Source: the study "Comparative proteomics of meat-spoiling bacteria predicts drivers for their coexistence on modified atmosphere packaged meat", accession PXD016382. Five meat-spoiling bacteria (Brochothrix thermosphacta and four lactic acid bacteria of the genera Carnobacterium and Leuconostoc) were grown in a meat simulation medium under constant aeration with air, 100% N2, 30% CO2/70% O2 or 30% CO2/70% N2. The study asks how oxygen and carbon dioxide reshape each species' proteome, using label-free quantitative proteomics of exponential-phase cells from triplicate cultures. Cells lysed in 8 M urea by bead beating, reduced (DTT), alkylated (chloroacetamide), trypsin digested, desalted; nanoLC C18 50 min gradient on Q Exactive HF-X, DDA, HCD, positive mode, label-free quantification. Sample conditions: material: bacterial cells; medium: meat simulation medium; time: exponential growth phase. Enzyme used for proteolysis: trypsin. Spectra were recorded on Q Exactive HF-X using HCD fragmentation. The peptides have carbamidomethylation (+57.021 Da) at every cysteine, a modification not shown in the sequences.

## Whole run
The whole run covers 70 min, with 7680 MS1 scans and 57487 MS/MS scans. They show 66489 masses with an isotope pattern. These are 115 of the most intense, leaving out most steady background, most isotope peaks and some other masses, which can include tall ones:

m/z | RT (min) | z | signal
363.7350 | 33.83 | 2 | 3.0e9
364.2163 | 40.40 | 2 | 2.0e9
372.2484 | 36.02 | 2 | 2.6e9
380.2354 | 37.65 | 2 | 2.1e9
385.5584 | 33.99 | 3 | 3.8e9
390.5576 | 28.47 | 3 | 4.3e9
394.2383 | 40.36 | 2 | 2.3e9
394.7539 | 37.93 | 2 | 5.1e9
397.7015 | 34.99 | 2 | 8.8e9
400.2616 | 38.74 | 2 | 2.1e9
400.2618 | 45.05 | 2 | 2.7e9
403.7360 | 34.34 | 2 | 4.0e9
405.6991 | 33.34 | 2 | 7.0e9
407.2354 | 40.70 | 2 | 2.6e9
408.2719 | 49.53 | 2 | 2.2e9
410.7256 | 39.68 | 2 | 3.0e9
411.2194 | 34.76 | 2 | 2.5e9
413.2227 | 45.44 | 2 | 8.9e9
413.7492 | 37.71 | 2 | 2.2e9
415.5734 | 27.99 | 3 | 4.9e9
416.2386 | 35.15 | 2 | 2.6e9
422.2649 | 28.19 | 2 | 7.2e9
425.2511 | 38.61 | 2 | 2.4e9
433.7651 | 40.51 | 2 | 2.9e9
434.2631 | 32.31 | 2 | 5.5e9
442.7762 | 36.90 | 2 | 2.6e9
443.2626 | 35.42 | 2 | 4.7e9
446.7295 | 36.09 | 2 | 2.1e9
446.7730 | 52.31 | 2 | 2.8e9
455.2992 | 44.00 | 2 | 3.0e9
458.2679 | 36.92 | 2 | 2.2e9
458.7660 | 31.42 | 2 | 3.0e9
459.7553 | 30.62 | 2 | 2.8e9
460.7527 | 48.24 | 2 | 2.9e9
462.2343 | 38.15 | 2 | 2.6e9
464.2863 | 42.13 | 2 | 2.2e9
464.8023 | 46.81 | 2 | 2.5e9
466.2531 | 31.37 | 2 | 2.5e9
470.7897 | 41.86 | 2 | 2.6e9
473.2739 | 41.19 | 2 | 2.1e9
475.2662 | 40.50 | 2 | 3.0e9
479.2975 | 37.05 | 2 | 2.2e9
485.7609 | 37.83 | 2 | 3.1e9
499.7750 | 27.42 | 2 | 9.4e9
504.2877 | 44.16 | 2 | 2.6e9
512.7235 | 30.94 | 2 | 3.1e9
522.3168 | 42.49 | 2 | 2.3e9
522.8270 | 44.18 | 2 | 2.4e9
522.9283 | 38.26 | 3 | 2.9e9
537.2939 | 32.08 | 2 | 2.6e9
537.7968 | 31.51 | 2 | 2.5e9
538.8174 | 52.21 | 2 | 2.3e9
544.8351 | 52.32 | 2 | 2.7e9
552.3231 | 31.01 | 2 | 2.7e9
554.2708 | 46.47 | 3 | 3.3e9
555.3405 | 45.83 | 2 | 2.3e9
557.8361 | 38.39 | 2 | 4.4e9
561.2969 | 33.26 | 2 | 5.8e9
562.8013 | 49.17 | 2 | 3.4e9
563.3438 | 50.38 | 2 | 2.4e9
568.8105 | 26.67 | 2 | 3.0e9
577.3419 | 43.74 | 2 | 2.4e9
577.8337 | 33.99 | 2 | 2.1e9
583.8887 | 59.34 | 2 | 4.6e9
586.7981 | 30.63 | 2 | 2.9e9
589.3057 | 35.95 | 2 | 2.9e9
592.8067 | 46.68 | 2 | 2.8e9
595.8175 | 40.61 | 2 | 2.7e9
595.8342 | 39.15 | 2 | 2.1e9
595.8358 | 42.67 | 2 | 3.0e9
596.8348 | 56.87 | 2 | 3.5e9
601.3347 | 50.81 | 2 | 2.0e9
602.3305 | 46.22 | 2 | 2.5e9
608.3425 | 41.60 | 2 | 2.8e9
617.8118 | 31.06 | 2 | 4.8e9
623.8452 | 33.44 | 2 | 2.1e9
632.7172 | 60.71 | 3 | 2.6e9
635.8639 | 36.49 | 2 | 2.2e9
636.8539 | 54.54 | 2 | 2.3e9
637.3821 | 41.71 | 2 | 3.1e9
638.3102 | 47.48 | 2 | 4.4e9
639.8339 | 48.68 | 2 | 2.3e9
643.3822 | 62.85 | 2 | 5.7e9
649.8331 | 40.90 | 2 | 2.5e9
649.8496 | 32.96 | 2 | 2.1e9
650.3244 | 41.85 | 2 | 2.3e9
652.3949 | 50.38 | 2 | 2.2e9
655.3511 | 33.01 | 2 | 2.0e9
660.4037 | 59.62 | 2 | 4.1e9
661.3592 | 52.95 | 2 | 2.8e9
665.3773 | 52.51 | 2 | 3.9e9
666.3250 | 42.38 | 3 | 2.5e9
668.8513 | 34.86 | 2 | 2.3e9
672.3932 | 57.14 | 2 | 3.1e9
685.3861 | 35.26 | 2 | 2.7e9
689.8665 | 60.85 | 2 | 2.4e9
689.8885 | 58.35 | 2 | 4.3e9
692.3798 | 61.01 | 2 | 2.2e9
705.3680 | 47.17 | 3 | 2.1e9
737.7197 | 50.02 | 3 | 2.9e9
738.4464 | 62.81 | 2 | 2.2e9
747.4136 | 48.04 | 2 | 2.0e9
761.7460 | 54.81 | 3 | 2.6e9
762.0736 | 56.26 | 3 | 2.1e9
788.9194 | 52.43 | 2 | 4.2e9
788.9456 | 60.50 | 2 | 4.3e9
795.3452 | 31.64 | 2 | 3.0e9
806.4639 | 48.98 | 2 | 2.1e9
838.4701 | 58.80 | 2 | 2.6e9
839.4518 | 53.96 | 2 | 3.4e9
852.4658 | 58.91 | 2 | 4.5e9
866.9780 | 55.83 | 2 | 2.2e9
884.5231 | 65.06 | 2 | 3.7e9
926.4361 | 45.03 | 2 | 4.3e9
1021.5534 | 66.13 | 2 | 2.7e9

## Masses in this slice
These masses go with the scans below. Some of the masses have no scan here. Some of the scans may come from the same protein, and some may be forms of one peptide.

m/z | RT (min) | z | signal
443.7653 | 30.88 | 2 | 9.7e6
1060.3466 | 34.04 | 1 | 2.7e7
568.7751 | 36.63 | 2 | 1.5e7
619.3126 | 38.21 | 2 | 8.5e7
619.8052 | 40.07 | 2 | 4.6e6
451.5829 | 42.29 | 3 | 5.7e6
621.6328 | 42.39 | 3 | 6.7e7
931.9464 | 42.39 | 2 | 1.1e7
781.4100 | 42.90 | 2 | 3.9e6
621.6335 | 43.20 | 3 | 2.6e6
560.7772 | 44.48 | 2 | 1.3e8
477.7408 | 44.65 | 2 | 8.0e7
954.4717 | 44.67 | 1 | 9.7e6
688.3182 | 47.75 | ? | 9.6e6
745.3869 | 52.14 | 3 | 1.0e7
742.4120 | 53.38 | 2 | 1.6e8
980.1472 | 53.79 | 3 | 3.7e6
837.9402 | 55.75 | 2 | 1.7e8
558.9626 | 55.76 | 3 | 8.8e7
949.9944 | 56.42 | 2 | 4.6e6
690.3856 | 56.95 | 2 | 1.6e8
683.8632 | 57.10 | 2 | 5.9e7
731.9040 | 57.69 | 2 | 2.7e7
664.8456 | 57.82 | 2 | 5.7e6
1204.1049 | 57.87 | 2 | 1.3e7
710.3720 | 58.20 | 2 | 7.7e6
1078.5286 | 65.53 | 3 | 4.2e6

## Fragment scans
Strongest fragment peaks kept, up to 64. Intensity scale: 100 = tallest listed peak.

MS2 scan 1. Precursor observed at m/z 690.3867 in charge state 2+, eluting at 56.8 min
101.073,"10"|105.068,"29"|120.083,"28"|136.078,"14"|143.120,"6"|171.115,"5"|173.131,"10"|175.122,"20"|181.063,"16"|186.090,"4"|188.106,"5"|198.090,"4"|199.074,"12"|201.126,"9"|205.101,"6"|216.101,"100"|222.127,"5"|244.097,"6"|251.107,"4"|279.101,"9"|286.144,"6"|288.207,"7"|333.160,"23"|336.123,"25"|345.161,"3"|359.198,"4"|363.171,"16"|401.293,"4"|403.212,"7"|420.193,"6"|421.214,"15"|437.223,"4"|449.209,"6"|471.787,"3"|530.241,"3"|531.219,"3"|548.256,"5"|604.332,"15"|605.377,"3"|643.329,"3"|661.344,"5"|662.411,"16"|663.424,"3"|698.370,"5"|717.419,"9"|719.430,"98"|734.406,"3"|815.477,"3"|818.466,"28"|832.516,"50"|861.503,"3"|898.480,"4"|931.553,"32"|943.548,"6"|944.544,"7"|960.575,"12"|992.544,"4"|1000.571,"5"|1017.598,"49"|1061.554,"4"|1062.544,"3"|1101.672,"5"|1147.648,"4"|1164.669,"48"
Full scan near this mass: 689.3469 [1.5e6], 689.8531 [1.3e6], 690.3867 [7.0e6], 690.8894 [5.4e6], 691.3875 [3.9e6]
Annotation: imm(Q) = 101.073, imm(F) = 120.083, int(LG-CO) = 143.120, int(LG) = 171.115, y1 = 175.122, int(GQ) = 186.090, a2 = 188.106, b2-H2O = 198.090, b2-NH3 = 199.074, int(FG) = 205.101, b2 = 216.101, y2 = 288.207, int(QFG) = 333.160, b3-H2O = 345.161, b3 = 363.171, y3 = 401.293, b4 = 420.193, b5-H2O = 530.241, b5 = 548.256, b6-H2O = 643.329, b6 = 661.344, y6 = 662.411, y7 = 719.430, y8 = 832.516, y9-NH3 = 943.548, y9-NH3+i = 944.544, y9 = 960.575, y10-NH3 = 1000.571, y10 = 1017.598, y11-NH3 = 1147.648, y11 = 1164.669
Putative peptide: SQFGQLGGGFLLR
Match confidence: very strong
Not ruled out: none in contention

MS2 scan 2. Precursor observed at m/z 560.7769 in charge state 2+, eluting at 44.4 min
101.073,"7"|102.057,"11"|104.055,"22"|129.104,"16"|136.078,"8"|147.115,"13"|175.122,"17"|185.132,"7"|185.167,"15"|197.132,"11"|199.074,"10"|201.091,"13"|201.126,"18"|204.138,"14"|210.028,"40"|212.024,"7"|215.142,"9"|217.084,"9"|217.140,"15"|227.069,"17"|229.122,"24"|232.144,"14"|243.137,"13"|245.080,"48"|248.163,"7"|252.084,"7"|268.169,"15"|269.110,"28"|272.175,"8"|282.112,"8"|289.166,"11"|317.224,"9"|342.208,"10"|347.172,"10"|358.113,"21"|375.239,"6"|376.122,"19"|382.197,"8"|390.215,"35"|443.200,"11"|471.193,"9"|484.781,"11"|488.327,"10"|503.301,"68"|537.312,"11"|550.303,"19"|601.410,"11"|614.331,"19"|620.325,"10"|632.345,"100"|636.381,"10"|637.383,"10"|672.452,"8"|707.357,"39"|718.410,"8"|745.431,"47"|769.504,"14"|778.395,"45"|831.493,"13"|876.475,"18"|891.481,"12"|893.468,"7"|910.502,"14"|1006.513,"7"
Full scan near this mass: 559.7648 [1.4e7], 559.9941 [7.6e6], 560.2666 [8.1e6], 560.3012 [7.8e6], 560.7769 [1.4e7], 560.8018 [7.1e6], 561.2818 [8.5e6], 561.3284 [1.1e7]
Annotation: a1 = 102.057, imm(M) = 104.055, y1 = 175.122, int(LT-H2O) = 197.132, int(LT) = 215.142, a2 = 217.084, b2-H2O = 227.069, int(LE) = 243.137, b2 = 245.080, y2 = 289.166, b3-H2O = 358.113, b3 = 376.122, y3 = 390.215, b4-H2O = 471.193, y4 = 503.301, y5-H2O = 614.331, y5 = 632.345, y6 = 745.431, y7 = 876.475
Putative peptide: EDMLELTNR
Match confidence: very strong
Not ruled out: none in contention
Apparently also in the isolation window: LDIASSNFPR/2 at m/z 560.30, with b2 = 229.122, y2 = 272.175, b3 = 342.208, y5 = 620.325, y6 = 707.357, y7 = 778.395, y8 = 891.481, y9 = 1006.513

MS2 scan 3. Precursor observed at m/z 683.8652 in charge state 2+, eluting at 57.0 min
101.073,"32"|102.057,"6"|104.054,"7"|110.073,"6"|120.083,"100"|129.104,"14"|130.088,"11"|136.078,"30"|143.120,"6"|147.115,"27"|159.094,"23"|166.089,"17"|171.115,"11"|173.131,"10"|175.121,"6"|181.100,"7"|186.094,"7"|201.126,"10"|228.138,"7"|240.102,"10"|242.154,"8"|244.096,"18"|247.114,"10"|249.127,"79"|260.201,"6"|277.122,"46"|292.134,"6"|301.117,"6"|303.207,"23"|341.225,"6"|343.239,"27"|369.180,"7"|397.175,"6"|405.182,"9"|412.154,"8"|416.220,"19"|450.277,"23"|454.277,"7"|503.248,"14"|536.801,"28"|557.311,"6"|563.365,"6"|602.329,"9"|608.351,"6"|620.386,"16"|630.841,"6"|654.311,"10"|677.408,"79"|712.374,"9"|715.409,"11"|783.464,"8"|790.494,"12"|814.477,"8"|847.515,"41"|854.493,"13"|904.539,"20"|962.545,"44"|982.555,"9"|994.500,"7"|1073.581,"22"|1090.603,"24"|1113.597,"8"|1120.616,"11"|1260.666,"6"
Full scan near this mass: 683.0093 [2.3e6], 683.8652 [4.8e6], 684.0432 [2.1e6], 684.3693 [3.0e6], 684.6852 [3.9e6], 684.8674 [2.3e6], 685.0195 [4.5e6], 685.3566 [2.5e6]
Annotation: imm(Q) = 101.073, imm(E) = 102.057, imm(F) = 120.083, y1-H2O = 129.104, y1-NH3 = 130.088, int(GL-CO) = 143.120, y1 = 147.115, int(GL) = 171.115, int(GLG) = 228.138, int(QD) = 244.096, a2 = 249.127, b2 = 277.122, int(QDG) = 301.117, y3 = 303.207, int(LGGL) = 341.225, b3 = 405.182, y4 = 450.277, y11-H2O^2 = 536.801, y5 = 563.365, y6 = 620.386, y7 = 677.408, y8 = 790.494, y9 = 847.515, y10 = 962.545, y11-NH3 = 1073.581, y11 = 1090.603
Putative peptide: FEQDGLGGLFGVK
Match confidence: very strong
Not ruled out: none in contention
Apparently also in the isolation window: ISWNQYFMAQSHLLASR/3 at m/z 684.69, with y1 = 175.121, b2 = 201.126, y7 = 783.464, y9 = 982.555, y10 = 1113.597, y11 = 1260.666

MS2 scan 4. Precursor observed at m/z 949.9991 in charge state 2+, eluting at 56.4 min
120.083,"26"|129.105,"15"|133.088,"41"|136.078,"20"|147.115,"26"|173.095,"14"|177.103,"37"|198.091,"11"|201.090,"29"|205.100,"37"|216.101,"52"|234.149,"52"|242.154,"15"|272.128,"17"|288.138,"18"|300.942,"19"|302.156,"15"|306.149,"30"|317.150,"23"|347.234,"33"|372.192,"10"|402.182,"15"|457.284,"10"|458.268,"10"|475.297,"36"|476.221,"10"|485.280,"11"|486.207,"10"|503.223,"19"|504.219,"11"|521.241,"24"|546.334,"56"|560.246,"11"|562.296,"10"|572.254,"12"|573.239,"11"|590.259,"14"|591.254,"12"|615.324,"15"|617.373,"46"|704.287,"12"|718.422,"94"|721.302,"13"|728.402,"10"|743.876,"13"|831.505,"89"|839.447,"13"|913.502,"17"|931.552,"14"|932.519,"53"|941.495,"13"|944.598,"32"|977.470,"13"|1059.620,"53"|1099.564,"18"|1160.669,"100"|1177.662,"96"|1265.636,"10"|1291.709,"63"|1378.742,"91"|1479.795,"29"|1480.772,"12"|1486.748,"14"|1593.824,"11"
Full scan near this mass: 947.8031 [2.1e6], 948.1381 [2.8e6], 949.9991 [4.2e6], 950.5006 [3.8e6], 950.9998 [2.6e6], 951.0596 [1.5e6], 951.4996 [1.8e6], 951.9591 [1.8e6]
Annotation: imm(F) = 120.083, y1-H2O = 129.105, y1 = 147.115, int(TA) = 173.095, a2 = 177.103, int(TN-H2O) = 198.091, b2 = 205.100, int(TN) = 216.101, y2 = 234.149, int(QI) = 242.154, b3-H2O = 288.138, b3 = 306.149, int(TNT) = 317.150, y3 = 347.234, int(TAAQ) = 372.192, b4-H2O = 402.182, y4-H2O = 457.284, y4-NH3 = 458.268, y4 = 475.297, b5-NH3 = 504.219, b5 = 521.241, y5 = 546.334, b6-H2O = 590.259, b6-NH3 = 591.254, y6 = 617.373, y7 = 718.422, b7-H2O = 721.302, y8 = 831.505, y9 = 944.598, y10 = 1059.620, y11 = 1160.669, y12 = 1291.709, y13 = 1378.742, y14 = 1479.795, y15 = 1593.824
Putative peptide: GFTNTSMTDIITAAQISK
Match confidence: very strong
Not ruled out: none in contention

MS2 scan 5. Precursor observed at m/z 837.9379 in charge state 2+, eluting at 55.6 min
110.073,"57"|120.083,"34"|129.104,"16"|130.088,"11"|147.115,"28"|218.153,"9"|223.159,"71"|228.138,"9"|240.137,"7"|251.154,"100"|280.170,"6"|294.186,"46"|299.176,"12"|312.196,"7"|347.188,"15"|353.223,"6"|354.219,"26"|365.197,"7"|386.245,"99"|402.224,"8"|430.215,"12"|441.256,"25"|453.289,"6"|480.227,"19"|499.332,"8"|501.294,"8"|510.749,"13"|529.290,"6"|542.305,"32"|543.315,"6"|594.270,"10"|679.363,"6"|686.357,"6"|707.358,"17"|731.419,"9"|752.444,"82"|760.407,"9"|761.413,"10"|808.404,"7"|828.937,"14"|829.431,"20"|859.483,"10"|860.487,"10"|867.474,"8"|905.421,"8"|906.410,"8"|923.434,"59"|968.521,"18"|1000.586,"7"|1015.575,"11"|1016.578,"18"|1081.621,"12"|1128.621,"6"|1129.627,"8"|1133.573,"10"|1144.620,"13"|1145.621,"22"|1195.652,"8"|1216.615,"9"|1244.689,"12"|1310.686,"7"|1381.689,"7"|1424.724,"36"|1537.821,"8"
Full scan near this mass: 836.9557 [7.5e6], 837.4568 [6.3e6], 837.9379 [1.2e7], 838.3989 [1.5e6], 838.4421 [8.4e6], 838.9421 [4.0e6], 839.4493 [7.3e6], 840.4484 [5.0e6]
Annotation: imm(H) = 110.073, imm(F) = 120.083, y1-H2O = 129.104, y1-NH3 = 130.088, y1 = 147.115, a2 = 223.159, int(LN) = 228.138, b2 = 251.154, y2 = 294.186, int(PIT) = 312.196, b3-H2O = 347.188, b3 = 365.197, y3 = 441.256, b4 = 480.227, b9^2 = 510.749, y4 = 542.305, b5 = 594.270, a6 = 679.363, b6 = 707.358, y6 = 752.444, y13-H2O^2 = 760.407, b7 = 808.404, precursor-H2O^2 = 828.937, precursor-NH3^2 = 829.431, y7 = 867.474, b8-H2O = 905.421, b8-NH3 = 906.410, b8 = 923.434, y8 = 968.521, b10 = 1133.573, y10 = 1195.652, b11-H2O = 1216.615, y11 = 1310.686, b12 = 1381.689, y12 = 1424.724, y13 = 1537.821
Putative peptide: HLNDNITDPITFFK
Match confidence: very strong
Not ruled out: none in contention
Apparently also in the isolation window: AGLGMVEGVVNM(ox)IPAAK/2 at m/z 836.95, with y2 = 218.153, b4 = 299.176, y4 = 386.245, b5 = 430.215, y5 = 499.332, b6 = 529.290, y8 = 859.483, y10 = 1015.575, y11 = 1144.620

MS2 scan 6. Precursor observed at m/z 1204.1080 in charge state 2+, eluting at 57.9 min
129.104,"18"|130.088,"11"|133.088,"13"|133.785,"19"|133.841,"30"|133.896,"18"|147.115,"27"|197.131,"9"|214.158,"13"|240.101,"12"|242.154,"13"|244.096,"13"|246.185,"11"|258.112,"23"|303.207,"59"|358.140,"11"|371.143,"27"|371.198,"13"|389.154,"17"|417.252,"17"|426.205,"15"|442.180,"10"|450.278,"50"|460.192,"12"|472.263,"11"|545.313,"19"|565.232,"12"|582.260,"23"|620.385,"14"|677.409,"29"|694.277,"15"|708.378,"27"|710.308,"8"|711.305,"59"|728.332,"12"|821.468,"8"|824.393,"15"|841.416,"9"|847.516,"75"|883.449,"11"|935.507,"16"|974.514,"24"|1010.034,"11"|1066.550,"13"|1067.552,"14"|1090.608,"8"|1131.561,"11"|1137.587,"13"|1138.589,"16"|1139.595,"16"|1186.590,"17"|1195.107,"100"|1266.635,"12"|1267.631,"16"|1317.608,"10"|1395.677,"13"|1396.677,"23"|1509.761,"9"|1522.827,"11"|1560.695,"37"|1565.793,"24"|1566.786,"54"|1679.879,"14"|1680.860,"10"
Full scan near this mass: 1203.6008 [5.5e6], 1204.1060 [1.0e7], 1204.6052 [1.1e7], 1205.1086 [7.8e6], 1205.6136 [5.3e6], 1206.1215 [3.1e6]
Relative to scan 3, the neutral mass is about 1040.49 Da heavier. The peaks in common include scan 3's y1, y3, y4, y6, y7, y9 and y11. Moved by the same mass: scan 3's b2 to 1317.608 (b11 here).
Annotation: y1-H2O = 129.104, y1-NH3 = 130.088, y1 = 147.115, b2-H2O = 240.101, int(QD) = 244.096, y2 = 246.185, b2 = 258.112, y3 = 303.207, b3-H2O = 371.143, b3 = 389.154, int(PNVD) = 426.205, b4-H2O = 442.180, y4 = 450.278, b4 = 460.192, y6 = 620.385, y7 = 677.409, y9 = 847.516, y18^2 = 974.514, y19^2 = 1010.034, y20-H2O^2 = 1066.550, y11 = 1090.608, y21^2 = 1139.595, precursor-H2O^2 = 1195.107, b11 = 1317.608, y14 = 1522.827, b13 = 1560.695
Putative peptide: EQMAPNVDRFEQDGLGGLFGVK
Match confidence: very strong
Not ruled out: none in contention

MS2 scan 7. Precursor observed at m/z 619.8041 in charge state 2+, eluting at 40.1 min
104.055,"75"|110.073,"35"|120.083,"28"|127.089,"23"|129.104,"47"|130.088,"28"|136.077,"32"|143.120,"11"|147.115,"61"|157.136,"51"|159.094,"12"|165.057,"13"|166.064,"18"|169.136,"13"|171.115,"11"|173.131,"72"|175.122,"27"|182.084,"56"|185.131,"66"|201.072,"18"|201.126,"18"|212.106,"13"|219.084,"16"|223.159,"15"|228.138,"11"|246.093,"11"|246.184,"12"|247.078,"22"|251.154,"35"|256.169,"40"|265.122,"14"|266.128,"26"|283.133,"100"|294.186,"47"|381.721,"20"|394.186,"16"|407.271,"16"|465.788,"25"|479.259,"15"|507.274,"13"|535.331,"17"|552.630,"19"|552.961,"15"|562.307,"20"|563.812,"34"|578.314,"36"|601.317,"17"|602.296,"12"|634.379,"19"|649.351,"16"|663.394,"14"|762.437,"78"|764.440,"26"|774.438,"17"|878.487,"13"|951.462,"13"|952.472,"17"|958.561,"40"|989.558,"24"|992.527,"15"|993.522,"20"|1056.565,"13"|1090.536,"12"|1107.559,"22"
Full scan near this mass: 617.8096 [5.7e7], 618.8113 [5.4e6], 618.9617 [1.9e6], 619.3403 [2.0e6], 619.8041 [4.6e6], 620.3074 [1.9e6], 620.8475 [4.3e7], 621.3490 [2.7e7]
Annotation: imm(M) = 104.055, imm(F) = 120.083, y1-H2O = 129.104, y1-NH3 = 130.088, y1 = 147.115, a2 = 219.084, b2 = 247.078, y2 = 294.186, y3 = 407.271, y4 = 535.331, y5 = 663.394, y6 = 764.440, y7 = 878.487, y8 = 992.527, y9-NH3 = 1090.536, y9 = 1107.559
Putative peptide: MN(deam)NNTQQLFK
Match confidence: moderate
Not ruled out: MNN(deam)NTQQLFK - very weak

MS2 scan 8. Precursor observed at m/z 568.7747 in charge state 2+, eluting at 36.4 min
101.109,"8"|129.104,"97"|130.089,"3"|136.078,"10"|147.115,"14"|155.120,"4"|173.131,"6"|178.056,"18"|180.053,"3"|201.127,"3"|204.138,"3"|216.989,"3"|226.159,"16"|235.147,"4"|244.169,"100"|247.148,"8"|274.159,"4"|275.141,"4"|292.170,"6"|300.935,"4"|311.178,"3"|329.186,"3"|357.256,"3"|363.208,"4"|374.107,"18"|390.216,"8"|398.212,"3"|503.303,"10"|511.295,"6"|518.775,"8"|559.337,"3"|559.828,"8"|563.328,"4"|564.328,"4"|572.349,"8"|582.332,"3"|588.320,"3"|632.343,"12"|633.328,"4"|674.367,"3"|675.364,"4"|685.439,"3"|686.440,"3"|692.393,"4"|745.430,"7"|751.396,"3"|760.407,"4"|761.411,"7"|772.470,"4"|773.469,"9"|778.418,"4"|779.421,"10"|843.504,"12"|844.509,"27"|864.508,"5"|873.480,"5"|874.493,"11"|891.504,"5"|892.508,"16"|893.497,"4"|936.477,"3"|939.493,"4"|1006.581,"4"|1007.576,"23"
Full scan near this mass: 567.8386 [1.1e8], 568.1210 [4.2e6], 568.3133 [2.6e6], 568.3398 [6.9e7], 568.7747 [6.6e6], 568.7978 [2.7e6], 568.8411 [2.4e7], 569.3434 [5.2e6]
Against scan 2, this peptide measures about 16.00 Da heavier. Shared peaks include that scan's y3, y4, y5 and y6.
Annotation: b3-H2O = 374.107, y3 = 390.216, y4 = 503.303, y5 = 632.343, y6 = 745.430
Putative peptide: EDM(ox)LELTNR
Match confidence: strong
Not ruled out: none in contention

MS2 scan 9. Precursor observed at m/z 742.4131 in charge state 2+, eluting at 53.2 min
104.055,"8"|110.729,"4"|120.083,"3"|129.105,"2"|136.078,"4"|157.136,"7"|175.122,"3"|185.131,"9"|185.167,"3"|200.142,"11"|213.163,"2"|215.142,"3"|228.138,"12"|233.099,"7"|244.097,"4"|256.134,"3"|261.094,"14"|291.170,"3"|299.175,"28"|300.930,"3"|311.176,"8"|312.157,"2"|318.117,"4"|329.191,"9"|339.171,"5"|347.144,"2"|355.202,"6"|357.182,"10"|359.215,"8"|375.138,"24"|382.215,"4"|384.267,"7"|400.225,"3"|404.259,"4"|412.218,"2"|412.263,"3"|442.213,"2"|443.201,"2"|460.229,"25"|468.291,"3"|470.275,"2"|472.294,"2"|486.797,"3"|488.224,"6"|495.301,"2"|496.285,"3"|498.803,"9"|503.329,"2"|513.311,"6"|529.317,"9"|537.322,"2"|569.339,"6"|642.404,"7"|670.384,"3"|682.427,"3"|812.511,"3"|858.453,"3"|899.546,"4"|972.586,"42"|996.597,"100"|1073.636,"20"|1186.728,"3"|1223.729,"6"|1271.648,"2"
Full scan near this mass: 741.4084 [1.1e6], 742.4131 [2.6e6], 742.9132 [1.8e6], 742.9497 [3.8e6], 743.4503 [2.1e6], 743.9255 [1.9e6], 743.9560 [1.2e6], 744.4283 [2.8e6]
Annotation: imm(M) = 104.055, y1 = 175.122, int(GGI) = 228.138, a2 = 233.099, int(EGG) = 244.097, int(PSA) = 256.134, b2 = 261.094, b3 = 318.117, a4 = 347.144, int(GIPS) = 355.202, int(EGGI) = 357.182, b4 = 375.138, a5 = 460.229, int(PSAVI) = 468.291, y4 = 472.294, b5 = 488.224, y10^2 = 498.803, y5 = 529.317, y6 = 642.404, y8 = 812.511, y9 = 899.546, y10 = 996.597, y13 = 1223.729
Putative peptide: MEGGIPSAVIGLPSR
Match confidence: very strong
Not ruled out: none in contention
Apparently also in the isolation window: ALNITPSATLVISGK/2 at m/z 742.95, with b2 = 185.131, y3 = 291.170, b3 = 299.175, y4 = 404.259, b4 = 412.263, y5 = 503.329, b5 = 513.311, y10 = 972.586, y11 = 1073.636, y12 = 1186.728

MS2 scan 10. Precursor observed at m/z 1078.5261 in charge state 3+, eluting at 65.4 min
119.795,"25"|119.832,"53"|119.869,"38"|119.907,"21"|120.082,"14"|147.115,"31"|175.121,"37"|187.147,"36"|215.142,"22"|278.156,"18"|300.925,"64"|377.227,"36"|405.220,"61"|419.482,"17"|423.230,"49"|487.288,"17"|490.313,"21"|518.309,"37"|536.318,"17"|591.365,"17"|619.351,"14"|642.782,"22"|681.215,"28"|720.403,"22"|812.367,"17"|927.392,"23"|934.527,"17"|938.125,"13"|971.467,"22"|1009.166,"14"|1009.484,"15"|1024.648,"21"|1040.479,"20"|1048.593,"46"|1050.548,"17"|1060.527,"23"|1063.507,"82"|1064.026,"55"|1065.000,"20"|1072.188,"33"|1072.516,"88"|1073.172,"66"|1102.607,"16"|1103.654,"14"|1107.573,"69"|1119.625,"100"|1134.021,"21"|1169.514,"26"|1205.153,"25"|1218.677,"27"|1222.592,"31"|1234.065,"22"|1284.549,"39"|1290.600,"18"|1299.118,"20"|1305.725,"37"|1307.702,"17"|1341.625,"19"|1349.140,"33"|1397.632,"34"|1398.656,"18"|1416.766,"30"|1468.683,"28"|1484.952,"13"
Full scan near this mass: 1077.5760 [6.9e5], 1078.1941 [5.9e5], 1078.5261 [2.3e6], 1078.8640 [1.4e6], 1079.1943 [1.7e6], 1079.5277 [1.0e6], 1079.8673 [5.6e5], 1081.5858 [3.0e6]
Annotation: y1 = 147.115, y2 = 278.156, y3 = 377.227, y4 = 490.313, y5 = 591.365, b10^2 = 642.782, y6 = 720.403, b6 = 812.367, b7 = 927.392, y8 = 934.527, b8 = 1040.479, y9 = 1048.593, precursor-H2O^3 = 1072.516, y10-NH3 = 1102.607, y10 = 1119.625, b9 = 1169.514, y11 = 1218.677, b10 = 1284.549, y12 = 1305.725, y24-NH3^2 = 1349.140, b11 = 1397.632, y13-NH3 = 1416.766, b12 = 1468.683
Putative peptide: YREAYEDLEDIADGCQSVANTLETIVMK
Match confidence: strong
Not ruled out: none in contention

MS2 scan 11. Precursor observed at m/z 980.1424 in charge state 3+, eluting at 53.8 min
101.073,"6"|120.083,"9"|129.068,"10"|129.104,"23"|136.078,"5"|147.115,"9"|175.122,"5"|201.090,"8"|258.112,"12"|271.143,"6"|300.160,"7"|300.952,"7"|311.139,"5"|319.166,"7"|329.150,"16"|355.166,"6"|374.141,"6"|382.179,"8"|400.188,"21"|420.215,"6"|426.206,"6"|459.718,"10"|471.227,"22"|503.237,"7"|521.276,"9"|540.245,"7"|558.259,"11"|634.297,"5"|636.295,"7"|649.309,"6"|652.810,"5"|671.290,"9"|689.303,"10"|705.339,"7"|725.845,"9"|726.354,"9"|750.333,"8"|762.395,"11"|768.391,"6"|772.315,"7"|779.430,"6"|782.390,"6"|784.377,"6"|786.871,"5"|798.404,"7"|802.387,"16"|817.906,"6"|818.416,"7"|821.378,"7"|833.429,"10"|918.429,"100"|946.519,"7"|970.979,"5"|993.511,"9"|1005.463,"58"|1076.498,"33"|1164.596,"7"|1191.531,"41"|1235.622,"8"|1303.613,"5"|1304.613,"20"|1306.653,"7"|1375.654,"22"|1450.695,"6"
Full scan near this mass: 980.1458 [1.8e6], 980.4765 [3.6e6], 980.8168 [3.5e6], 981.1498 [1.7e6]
Annotation: a2 = 101.073, imm(F) = 120.083, b2 = 129.068, y1-H2O = 129.104, y1 = 147.115, int(AE) = 201.090, b3 = 258.112, int(ALD) = 300.160, b4-H2O = 311.139, y3 = 319.166, b4 = 329.150, int(PEM(ox)) = 374.141, b5-H2O = 382.179, b5 = 400.188, y4 = 420.215, y9^2 = 459.718, b6 = 471.227, y10^2 = 503.237, b7-H2O = 540.245, b7 = 558.259, int(PEM(ox)FI) = 634.297, y6 = 636.295, y13^2 = 652.810, b8-H2O = 671.290, b8 = 689.303, int(PEM(ox)FIA) = 705.339, b14^2 = 725.845, y7 = 750.333, b15^2 = 782.390, b9-H2O = 784.377, b9 = 802.387, b16^2 = 817.906, y16^2 = 818.416, y8 = 821.378, y9 = 918.429, y10 = 1005.463, y11 = 1076.498, y12 = 1191.531, b13 = 1303.613, y13 = 1304.613, y14 = 1375.654, b14 = 1450.695
Putative peptide: GAEAAASMIKPEM(ox)FIALDASPANDTTGDK
Match confidence: very strong
Not ruled out: none in contention

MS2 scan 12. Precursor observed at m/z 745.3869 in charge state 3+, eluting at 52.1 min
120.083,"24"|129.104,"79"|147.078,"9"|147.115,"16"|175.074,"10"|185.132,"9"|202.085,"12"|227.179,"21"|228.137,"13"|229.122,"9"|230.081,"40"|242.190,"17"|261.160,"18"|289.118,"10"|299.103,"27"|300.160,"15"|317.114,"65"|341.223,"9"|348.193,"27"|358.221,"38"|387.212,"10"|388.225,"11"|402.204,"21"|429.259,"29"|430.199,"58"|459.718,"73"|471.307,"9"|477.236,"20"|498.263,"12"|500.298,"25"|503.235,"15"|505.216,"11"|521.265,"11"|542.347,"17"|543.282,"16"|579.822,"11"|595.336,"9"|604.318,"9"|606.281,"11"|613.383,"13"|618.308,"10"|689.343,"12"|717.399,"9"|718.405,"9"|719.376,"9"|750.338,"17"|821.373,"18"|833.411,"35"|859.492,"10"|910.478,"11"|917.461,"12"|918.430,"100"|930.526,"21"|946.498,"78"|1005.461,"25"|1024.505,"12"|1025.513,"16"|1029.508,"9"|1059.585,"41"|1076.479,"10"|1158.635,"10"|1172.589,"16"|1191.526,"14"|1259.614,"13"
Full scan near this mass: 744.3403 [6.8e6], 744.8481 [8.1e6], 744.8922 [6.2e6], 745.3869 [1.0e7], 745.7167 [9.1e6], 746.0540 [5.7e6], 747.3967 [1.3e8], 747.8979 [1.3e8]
Against scan 11, this peptide measures about 704.27 Da lighter. Shared peaks include that scan's y1, y7, y8, y9, y9^2, y10, y10^2 and y12.
Annotation: imm(F) = 120.083, y1-H2O = 129.104, y1 = 147.115, b2 = 242.190, int(ALD) = 300.160, y4-H2O = 402.204, y9^2 = 459.718, y10^2 = 503.235, int(PEMF) = 505.216, y5 = 521.265, b10^2 = 579.822, int(PEMFI) = 618.308, int(PEMFIA) = 689.343, y7 = 750.338, y8 = 821.373, b7 = 859.492, y9 = 918.430, b8 = 930.526, y10 = 1005.461, b10 = 1158.635, y12 = 1191.526
Putative peptide: IKPEMFIALDASPANDTTGDK
Match confidence: very strong
Not ruled out: none in contention

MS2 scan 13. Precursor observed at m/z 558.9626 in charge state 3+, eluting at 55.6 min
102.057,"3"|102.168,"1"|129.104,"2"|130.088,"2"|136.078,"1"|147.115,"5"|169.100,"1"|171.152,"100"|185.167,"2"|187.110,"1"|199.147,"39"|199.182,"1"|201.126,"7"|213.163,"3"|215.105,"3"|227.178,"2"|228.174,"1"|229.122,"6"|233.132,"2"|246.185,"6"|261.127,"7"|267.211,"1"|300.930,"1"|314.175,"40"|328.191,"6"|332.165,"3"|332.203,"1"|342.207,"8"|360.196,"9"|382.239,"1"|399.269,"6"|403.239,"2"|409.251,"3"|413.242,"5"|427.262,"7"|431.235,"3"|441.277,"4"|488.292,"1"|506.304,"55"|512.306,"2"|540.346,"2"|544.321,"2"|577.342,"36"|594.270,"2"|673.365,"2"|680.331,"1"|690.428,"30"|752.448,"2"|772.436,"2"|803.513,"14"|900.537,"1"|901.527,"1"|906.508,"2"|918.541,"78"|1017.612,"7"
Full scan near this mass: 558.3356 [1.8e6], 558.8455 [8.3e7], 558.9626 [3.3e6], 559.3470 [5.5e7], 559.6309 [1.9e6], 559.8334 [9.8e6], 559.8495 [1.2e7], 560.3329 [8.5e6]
The same neutral mass as scan 5, in a different charge state and at about the same time. Shared peaks include scan 5's b5, y1 and y6.
Annotation: y1-NH3 = 130.088, y1 = 147.115, y5^2 = 328.191, b5 = 594.270, y6 = 752.448
Putative peptide: HLNDNITDPITFFK
Match confidence: moderate
Not ruled out: none in contention

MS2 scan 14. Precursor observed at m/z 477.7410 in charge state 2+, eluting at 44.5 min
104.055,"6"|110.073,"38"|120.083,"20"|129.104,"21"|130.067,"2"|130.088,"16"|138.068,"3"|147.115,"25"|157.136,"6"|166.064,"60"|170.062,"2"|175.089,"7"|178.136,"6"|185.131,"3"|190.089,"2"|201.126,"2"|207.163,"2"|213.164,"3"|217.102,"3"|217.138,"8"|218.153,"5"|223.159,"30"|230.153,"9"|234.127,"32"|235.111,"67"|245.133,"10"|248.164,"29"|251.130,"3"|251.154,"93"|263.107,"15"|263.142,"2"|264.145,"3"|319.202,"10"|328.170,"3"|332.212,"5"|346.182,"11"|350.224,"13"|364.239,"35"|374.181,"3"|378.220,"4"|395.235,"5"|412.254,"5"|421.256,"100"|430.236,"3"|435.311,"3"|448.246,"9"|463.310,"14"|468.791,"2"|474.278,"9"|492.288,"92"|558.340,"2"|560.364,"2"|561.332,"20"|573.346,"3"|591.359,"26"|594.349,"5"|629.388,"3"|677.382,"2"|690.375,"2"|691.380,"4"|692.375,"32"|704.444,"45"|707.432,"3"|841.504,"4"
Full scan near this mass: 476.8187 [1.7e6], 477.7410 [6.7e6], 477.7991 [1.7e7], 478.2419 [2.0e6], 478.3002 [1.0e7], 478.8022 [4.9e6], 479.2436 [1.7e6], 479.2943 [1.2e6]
Annotation: imm(M) = 104.055, imm(F) = 120.083, y1-H2O = 129.104, y1-NH3 = 130.088, y1 = 147.115, y2-NH3 = 201.126, y2 = 218.153, a2 = 235.111, b2 = 263.107, y3 = 319.202, int(MLE) = 374.181, y4-H2O = 430.236, y4 = 448.246, y5 = 561.332, y6 = 692.375
Putative peptide: DFMLETAK
Match confidence: very strong
Not ruled out: none in contention
Apparently also in the isolation window: IHLVPFTK/2 at m/z 477.80, with y2 = 248.164, b2 = 251.154, b3 = 364.239, y3 = 395.235, b4 = 463.310, y4 = 492.288, b5 = 560.364, y5 = 591.359, y6 = 704.444, b6 = 707.432, y7 = 841.504

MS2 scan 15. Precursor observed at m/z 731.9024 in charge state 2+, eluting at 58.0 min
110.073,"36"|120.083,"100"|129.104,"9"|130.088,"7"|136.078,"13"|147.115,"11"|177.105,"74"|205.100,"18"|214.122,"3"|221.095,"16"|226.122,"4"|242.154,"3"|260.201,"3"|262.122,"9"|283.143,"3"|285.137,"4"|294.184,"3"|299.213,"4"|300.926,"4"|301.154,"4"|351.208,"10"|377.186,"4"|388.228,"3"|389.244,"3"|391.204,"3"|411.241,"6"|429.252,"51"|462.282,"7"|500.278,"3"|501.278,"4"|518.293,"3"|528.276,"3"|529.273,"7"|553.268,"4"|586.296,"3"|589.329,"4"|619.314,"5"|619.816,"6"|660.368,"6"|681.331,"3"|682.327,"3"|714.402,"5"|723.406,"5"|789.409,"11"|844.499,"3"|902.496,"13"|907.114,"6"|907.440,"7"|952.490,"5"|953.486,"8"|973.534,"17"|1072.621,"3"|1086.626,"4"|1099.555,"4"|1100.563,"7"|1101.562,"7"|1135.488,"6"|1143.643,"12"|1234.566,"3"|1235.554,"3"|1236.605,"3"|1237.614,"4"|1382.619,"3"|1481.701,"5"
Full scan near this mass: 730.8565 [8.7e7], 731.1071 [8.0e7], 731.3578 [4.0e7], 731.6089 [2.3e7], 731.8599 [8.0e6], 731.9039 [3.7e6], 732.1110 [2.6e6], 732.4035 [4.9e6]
Annotation: y1-H2O = 129.104, y1-NH3 = 130.088, imm(Y) = 136.078, y1 = 147.115, int(GVG) = 214.122, b2 = 221.095, int(GLA) = 242.154, y2 = 260.201, b4 = 377.186, y3 = 389.244, y4-H2O = 500.278, y4 = 518.293, y5 = 589.329, y6 = 660.368, y7 = 789.409, y8 = 902.496, y9 = 973.534, y10 = 1086.626, y11 = 1143.643
Putative peptide: YGVGLAIEAAEELK
Match confidence: very strong
Not ruled out: none in contention
Apparently also in the isolation window: GFGFIEREDGDDVFVHFSAIQSDGFK/4 at m/z 730.61, with b2 = 205.100, b3 = 262.122, y2 = 294.184, y3 = 351.208, y5 = 553.268, y6 = 681.331, y9 = 952.490, y10 = 1099.555

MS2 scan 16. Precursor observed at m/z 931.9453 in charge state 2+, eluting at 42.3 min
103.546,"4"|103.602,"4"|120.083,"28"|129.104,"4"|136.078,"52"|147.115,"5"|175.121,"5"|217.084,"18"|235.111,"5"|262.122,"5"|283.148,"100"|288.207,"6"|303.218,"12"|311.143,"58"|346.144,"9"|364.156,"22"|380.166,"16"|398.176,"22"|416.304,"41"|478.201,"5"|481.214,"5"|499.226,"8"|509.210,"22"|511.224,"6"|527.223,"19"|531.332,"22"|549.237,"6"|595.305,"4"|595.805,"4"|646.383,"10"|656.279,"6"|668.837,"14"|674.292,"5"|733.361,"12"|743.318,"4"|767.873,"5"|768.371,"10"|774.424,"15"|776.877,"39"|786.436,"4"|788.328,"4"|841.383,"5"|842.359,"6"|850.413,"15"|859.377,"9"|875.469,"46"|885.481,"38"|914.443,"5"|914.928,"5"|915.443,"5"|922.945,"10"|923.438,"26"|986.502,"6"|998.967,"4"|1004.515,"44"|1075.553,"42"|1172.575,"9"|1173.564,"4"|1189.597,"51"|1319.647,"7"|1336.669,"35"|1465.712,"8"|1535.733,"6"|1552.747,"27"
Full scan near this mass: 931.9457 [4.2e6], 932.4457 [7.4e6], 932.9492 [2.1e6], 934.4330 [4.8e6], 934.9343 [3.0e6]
Annotation: imm(F) = 120.083, y1-H2O = 129.104, imm(Y) = 136.078, y1 = 147.115, int(SE) = 217.084, int(FS) = 235.111, int(FN) = 262.122, a2 = 283.148, y2 = 303.218, b2 = 311.143, int(FSE-H2O) = 346.144, int(FSE) = 364.156, b3-H2O = 380.166, b3 = 398.176, y3 = 416.304, int(SEFN) = 478.201, a4 = 499.226, b4-H2O = 509.210, int(FSEF) = 511.224, b4 = 527.223, y4 = 531.332, y10^2 = 595.305, y10^2+i = 595.805, b5-H2O = 656.279, y11^2 = 668.837, b5 = 674.292, y12^2 = 733.361, y13-H2O^2 = 767.873, y6 = 774.424, y13^2 = 776.877, b6 = 788.328, y14^2 = 850.413, b7 = 859.377, y7 = 875.469, precursor-H2O^2 = 922.945, precursor-NH3^2 = 923.438, y8-H2O = 986.502, y8 = 1004.515, y9 = 1075.553, y10-NH3 = 1172.575, y10 = 1189.597, y11-NH3 = 1319.647, y11 = 1336.669, y12 = 1465.712, y13-NH3 = 1535.733, y13 = 1552.747
Putative peptide: YFSEFNAETQDDLRK
Match confidence: very strong
Not ruled out: none in contention

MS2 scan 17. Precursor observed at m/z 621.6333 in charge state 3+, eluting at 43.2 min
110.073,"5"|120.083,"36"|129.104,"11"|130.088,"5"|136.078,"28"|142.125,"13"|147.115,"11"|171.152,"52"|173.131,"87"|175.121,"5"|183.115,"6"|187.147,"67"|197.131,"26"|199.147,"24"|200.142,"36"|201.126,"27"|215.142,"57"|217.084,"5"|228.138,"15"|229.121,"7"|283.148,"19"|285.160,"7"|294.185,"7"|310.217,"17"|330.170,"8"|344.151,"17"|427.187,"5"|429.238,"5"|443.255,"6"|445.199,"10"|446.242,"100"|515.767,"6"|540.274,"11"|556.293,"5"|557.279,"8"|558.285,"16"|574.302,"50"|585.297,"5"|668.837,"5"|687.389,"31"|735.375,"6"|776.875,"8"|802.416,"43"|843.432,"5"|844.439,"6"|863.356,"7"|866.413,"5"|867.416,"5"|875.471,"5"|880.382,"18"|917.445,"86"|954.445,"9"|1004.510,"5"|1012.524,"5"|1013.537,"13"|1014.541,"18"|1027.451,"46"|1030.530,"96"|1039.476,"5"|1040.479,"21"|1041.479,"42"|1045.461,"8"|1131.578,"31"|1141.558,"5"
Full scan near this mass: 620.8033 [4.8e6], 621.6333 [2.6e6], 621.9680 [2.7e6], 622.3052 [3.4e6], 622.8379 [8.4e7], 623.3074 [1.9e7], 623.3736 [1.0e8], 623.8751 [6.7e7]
Same neutral mass as scan 16, in a different charge state. Recurring here: scan 16's y1, y7, y8, y11^2 and y13^2.
Annotation: imm(F) = 120.083, y1-H2O = 129.104, y1-NH3 = 130.088, imm(Y) = 136.078, y1 = 147.115, y3-NH3^2 = 200.142, a2 = 283.148, y11^2 = 668.837, y13^2 = 776.875, y7 = 875.471, y8 = 1004.510
Putative peptide: YFSEFNAETQDDLRK
Match confidence: strong
Not ruled out: none in contention

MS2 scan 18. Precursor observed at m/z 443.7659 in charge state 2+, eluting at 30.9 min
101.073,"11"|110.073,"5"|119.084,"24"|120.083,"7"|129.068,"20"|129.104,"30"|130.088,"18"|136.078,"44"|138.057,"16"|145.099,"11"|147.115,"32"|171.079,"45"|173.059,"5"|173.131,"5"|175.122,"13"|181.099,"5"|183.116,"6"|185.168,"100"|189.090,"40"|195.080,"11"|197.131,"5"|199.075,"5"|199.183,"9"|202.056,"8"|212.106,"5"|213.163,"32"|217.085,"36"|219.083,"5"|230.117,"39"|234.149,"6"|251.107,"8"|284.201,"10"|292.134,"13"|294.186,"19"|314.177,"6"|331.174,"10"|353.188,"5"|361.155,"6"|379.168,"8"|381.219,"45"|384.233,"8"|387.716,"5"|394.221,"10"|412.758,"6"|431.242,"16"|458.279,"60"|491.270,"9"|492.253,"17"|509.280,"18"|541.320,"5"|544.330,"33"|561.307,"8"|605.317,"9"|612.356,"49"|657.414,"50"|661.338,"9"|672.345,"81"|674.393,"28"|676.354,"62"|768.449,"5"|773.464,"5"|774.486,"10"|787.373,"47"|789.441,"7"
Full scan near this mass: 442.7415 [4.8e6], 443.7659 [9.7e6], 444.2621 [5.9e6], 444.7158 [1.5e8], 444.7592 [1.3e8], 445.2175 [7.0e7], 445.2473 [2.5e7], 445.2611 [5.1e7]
Annotation: imm(Q) = 101.073, y1 = 175.122, b2-H2O = 212.106, b2 = 230.117, y4 = 431.242, y5 = 544.330, y6 = 657.414, y7-NH3 = 768.449
Putative peptide: TQIINAAR
Match confidence: strong
Not ruled out: none in contention

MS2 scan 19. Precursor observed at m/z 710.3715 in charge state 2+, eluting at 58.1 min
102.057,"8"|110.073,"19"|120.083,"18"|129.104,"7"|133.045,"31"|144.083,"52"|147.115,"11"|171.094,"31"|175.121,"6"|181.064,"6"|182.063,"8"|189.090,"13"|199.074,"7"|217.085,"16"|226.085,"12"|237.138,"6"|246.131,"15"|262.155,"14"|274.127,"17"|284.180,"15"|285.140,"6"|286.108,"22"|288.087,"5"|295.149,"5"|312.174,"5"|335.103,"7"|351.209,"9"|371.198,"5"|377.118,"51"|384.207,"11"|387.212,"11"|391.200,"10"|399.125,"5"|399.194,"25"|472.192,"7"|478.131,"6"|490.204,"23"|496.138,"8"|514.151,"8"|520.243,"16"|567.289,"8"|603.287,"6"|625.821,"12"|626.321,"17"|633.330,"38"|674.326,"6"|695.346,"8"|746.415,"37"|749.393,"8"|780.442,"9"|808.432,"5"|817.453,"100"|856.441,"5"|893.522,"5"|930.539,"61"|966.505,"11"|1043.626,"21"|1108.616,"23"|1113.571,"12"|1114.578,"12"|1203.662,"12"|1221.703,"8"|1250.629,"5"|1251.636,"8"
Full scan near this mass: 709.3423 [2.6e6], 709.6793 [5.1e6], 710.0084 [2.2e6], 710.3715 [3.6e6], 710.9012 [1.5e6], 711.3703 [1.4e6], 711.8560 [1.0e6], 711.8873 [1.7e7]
Annotation: imm(E) = 102.057, imm(C(cam)) = 133.045, y1 = 175.121, a2 = 189.090, b2-H2O = 199.074, b2 = 217.085, int(CL-CO) = 246.131, y2 = 262.155, int(CL) = 274.127, b3 = 377.118, int(CLI) = 387.212, y3 = 391.200, b4-H2O = 472.192, b4 = 490.204, y4 = 520.243, b5 = 603.287, y5 = 633.330, b6 = 674.326, y6 = 746.415, y7 = 817.453, y8 = 930.539, y9 = 1043.626, y10 = 1203.662
Putative peptide: SECLIAILEESR
Match confidence: very strong
Not ruled out: none in contention
Apparently also in the isolation window: ENGDDVFVHFSAIQSEGFK/3 at m/z 709.34, with y1 = 147.115, y3 = 351.209, y5 = 567.289, y6 = 695.346, y7 = 808.432, y9 = 966.505, y10 = 1113.571, y11 = 1250.629

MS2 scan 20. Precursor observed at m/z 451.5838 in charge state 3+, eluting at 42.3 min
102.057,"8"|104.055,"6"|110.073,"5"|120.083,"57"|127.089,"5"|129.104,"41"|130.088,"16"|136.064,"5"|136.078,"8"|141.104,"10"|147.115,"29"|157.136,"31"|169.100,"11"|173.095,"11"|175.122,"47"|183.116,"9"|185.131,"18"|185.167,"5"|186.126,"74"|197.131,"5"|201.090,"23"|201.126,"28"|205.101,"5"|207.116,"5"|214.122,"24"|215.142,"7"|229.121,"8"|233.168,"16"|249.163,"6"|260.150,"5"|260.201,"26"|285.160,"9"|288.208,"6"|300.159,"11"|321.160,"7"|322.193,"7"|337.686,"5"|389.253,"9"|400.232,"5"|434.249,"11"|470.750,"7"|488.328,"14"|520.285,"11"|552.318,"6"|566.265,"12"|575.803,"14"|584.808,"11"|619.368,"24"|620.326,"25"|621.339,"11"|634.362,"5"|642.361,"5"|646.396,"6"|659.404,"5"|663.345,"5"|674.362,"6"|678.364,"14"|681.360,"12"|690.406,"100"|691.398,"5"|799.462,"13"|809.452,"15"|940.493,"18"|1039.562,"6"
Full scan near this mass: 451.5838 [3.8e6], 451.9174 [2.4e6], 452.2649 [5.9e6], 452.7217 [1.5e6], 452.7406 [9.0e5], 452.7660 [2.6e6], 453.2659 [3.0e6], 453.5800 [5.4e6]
Annotation: imm(E) = 102.057, imm(M) = 104.055, y1-H2O = 129.104, y1-NH3 = 130.088, imm(Y) = 136.078, y1 = 147.115, a2 = 157.136, b2 = 185.131, y2 = 260.201, int(AEV) = 300.159, y7^2 = 470.750, y8^2 = 520.285, y9-H2O^2 = 575.803, y9^2 = 584.808, y10^2 = 620.326, y5-H2O = 663.345, y5 = 681.360, y6 = 809.452, y7 = 940.493, y8 = 1039.562
Putative peptide: LAEVMKEYELK
Match confidence: very strong
Not ruled out: none in contention
Apparently also in the isolation window: NVAMVTLR/2 at m/z 452.26, with y1 = 175.122, b2 = 214.122, b3 = 285.160, y2 = 288.208, y3 = 389.253, y4 = 488.328, y5 = 619.368, y6 = 690.406

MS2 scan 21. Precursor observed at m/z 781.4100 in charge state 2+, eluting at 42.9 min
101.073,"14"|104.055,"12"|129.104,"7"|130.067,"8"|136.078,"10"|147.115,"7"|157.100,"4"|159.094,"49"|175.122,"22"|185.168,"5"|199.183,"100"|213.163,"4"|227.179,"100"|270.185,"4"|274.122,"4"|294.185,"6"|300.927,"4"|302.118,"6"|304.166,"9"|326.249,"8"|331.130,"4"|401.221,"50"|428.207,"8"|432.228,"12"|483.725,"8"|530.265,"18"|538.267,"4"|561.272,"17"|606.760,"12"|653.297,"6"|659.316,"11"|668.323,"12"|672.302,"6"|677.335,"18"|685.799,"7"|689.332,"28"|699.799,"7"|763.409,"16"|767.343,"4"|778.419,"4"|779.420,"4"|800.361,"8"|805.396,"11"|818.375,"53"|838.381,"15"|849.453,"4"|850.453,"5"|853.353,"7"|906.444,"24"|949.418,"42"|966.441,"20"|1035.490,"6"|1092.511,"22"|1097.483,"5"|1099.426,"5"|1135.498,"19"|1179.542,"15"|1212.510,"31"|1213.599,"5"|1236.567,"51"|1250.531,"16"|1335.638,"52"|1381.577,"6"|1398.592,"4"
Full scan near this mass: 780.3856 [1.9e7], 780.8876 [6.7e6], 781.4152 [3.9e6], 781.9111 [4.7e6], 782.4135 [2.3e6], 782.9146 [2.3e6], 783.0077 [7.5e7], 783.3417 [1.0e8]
Annotation: imm(Q) = 101.073, int(VG-CO) = 129.104, int(VG) = 157.100, y1 = 175.122, int(IV-CO) = 185.168, a2 = 199.183, int(IV) = 213.163, b2 = 227.179, int(IVG) = 270.185, y2 = 304.166, b3 = 326.249, int(GSGE) = 331.130, y3 = 401.221, y4 = 530.265, y12^2 = 668.323, y5 = 677.335, y6 = 805.396, y7 = 906.444, y8 = 1035.490, y9 = 1092.511, y10 = 1179.542, y11 = 1236.567, y12 = 1335.638
Putative peptide: IIVGSGETQFEPER
Match confidence: very strong
Not ruled out: none in contention

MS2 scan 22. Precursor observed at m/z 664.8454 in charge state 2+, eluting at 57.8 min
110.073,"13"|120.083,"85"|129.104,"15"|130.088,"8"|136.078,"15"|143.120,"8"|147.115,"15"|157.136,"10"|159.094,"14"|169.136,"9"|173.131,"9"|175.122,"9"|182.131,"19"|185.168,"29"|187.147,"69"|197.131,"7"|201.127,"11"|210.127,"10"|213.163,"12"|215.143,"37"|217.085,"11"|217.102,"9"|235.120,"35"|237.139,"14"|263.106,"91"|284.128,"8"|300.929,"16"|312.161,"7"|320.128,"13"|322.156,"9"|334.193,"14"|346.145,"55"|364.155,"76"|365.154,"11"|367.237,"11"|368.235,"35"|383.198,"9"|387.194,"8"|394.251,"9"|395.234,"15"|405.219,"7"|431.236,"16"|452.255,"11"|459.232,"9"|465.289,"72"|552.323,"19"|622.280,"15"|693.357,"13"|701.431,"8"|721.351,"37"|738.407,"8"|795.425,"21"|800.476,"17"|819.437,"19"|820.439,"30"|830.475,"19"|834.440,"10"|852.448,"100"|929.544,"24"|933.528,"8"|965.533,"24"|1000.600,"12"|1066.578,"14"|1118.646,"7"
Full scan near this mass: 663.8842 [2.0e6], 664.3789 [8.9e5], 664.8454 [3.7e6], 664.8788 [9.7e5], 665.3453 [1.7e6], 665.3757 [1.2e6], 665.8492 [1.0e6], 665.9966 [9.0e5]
Annotation: imm(H) = 110.073, imm(F) = 120.083, imm(W) = 159.094, int(TL-CO) = 187.147, int(TL-H2O) = 197.131, y2-H2O = 213.163, int(TL) = 215.143, int(DT) = 217.085, int(HV) = 237.139, b2 = 263.106, int(SPH) = 322.156, int(PHV) = 334.193, b3-H2O = 346.145, b3 = 364.155, y3 = 368.235, int(DTLG) = 387.194, b4-H2O = 459.232, y4 = 465.289, y5 = 552.323, y6 = 738.407, y7 = 795.425, y8-H2O = 834.440, y8 = 852.448, y9 = 965.533, y10 = 1066.578
Putative peptide: FDTLGGWSPHVL
Match confidence: very strong
Not ruled out: none in contention

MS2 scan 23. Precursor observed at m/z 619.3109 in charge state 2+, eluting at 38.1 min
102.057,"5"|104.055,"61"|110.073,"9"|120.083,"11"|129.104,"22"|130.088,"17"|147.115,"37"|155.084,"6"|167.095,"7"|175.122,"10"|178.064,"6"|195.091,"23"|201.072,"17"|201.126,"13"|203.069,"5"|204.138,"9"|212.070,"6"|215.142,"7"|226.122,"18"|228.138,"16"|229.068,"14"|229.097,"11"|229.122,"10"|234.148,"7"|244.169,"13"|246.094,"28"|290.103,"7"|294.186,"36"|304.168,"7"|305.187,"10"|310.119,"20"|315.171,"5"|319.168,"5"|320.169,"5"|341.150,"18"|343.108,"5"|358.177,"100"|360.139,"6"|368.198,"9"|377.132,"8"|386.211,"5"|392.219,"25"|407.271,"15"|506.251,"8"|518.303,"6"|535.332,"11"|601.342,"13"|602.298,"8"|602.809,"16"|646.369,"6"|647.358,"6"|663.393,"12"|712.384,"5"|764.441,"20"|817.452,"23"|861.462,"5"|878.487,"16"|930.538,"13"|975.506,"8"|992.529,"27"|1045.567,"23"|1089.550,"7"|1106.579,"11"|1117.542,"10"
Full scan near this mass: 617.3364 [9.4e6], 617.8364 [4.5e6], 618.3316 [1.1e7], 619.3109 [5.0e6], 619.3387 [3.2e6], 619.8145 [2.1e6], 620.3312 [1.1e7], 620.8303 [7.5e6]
Annotation: imm(M) = 104.055, imm(F) = 120.083, y1-H2O = 129.104, y1-NH3 = 130.088, y1 = 147.115, b2-NH3 = 229.068, b2 = 246.094, y2 = 294.186, b3-NH3 = 343.108, int(TQQ) = 358.177, b3 = 360.139, y3 = 407.271, y4-NH3 = 518.303, y4 = 535.332, y5-NH3 = 646.369, y5 = 663.393, y6 = 764.441, y7-NH3 = 861.462, y7 = 878.487, y8-NH3 = 975.506, y8 = 992.529, y9-NH3 = 1089.550, y9 = 1106.579
Putative peptide: MNNNTQQLFK
Match confidence: very strong
Not ruled out: none in contention

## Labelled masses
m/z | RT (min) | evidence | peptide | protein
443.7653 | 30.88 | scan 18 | TQIINAAR | Putative transcriptional regulator (TetR/AcrR family) (A0A1D2L5Z2)
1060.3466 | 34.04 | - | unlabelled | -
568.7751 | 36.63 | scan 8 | EDM(ox)LELTNR | ykaA
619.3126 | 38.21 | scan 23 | MNNNTQQLFK | Peptidase M28 (A0A1D2K8P4)
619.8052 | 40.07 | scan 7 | MN(deam)NNTQQLFK (site uncertain) | Peptidase M28 (A0A1D2K8P4)
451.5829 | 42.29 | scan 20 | LAEVMKEYELK | ykaA
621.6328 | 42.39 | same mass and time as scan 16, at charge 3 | YFSEFNAETQDDLRK | ykaA
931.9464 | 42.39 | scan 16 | YFSEFNAETQDDLRK | ykaA
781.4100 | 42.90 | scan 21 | IIVGSGETQFEPER | Putative transcriptional regulator (TetR/AcrR family) (A0A1D2L5Z2)
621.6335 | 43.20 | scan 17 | YFSEFNAETQDDLRK | ykaA
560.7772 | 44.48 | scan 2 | EDMLELTNR | ykaA
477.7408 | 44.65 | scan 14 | DFMLETAK | Peptidase M28 (A0A1D2K8P4)
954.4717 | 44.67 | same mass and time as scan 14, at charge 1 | DFMLETAK | Peptidase M28 (A0A1D2K8P4)
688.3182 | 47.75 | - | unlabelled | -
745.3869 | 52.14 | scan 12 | IKPEMFIALDASPANDTTGDK | Peptidase M28 (A0A1D2K8P4)
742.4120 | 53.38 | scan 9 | MEGGIPSAVIGLPSR | Peptidase M28 (A0A1D2K8P4)
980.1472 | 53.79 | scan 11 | GAEAAASMIKPEM(ox)FIALDASPANDTTGDK | Peptidase M28 (A0A1D2K8P4)
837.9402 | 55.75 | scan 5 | HLNDNITDPITFFK | ykaA
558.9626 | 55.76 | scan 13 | HLNDNITDPITFFK (uncertain) | ykaA, if the peptide is right
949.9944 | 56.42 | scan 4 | GFTNTSMTDIITAAQISK | Putative transcriptional regulator (TetR/AcrR family) (A0A1D2L5Z2)
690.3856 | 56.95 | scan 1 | SQFGQLGGGFLLR | Peptidase M28 (A0A1D2K8P4)
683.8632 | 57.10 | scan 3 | FEQDGLGGLFGVK | Peptidase M28 (A0A1D2K8P4)
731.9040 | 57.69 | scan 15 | YGVGLAIEAAEELK | Peptidase M28 (A0A1D2K8P4)
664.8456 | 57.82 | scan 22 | FDTLGGWSPHVL | Peptidase M28 (A0A1D2K8P4)
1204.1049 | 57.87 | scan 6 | EQMAPNVDRFEQDGLGGLFGVK | Peptidase M28 (A0A1D2K8P4)
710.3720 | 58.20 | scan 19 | SECLIAILEESR | Putative transcriptional regulator (TetR/AcrR family) (A0A1D2L5Z2)
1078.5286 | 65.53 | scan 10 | YREAYEDLEDIADGCQSVANTLETIVMK | ykaA

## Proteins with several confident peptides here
- Scans 1, 3, 6, 7, 9, 11, 12, 14, 15, 22 and 23: 10 peptides of Peptidase M28 (CNY62_08980, A0A1D2K8P4). These scans cover residues 1-10, 31-52, 84-95, 183-196, 218-259, 273-280 and 303-317 of its 357 residues.
- Scans 2, 5, 8, 10, 16, 17 and 20: 5 peptides of Putative PitB transporter accessory protein (ykaA, A0A2X0QN62). These scans cover residues 27-52, 75-83 and 163-204 of its 206 residues. Scan 13 may belong here too.
- Scans 4, 18, 19 and 21: 4 peptides of Putative transcriptional regulator (TetR/AcrR family) (BTBSAS_140046, A0A1D2L5Z2). These scans cover residues 6-13, 20-37, 48-59 and 160-173 of its 294 residues.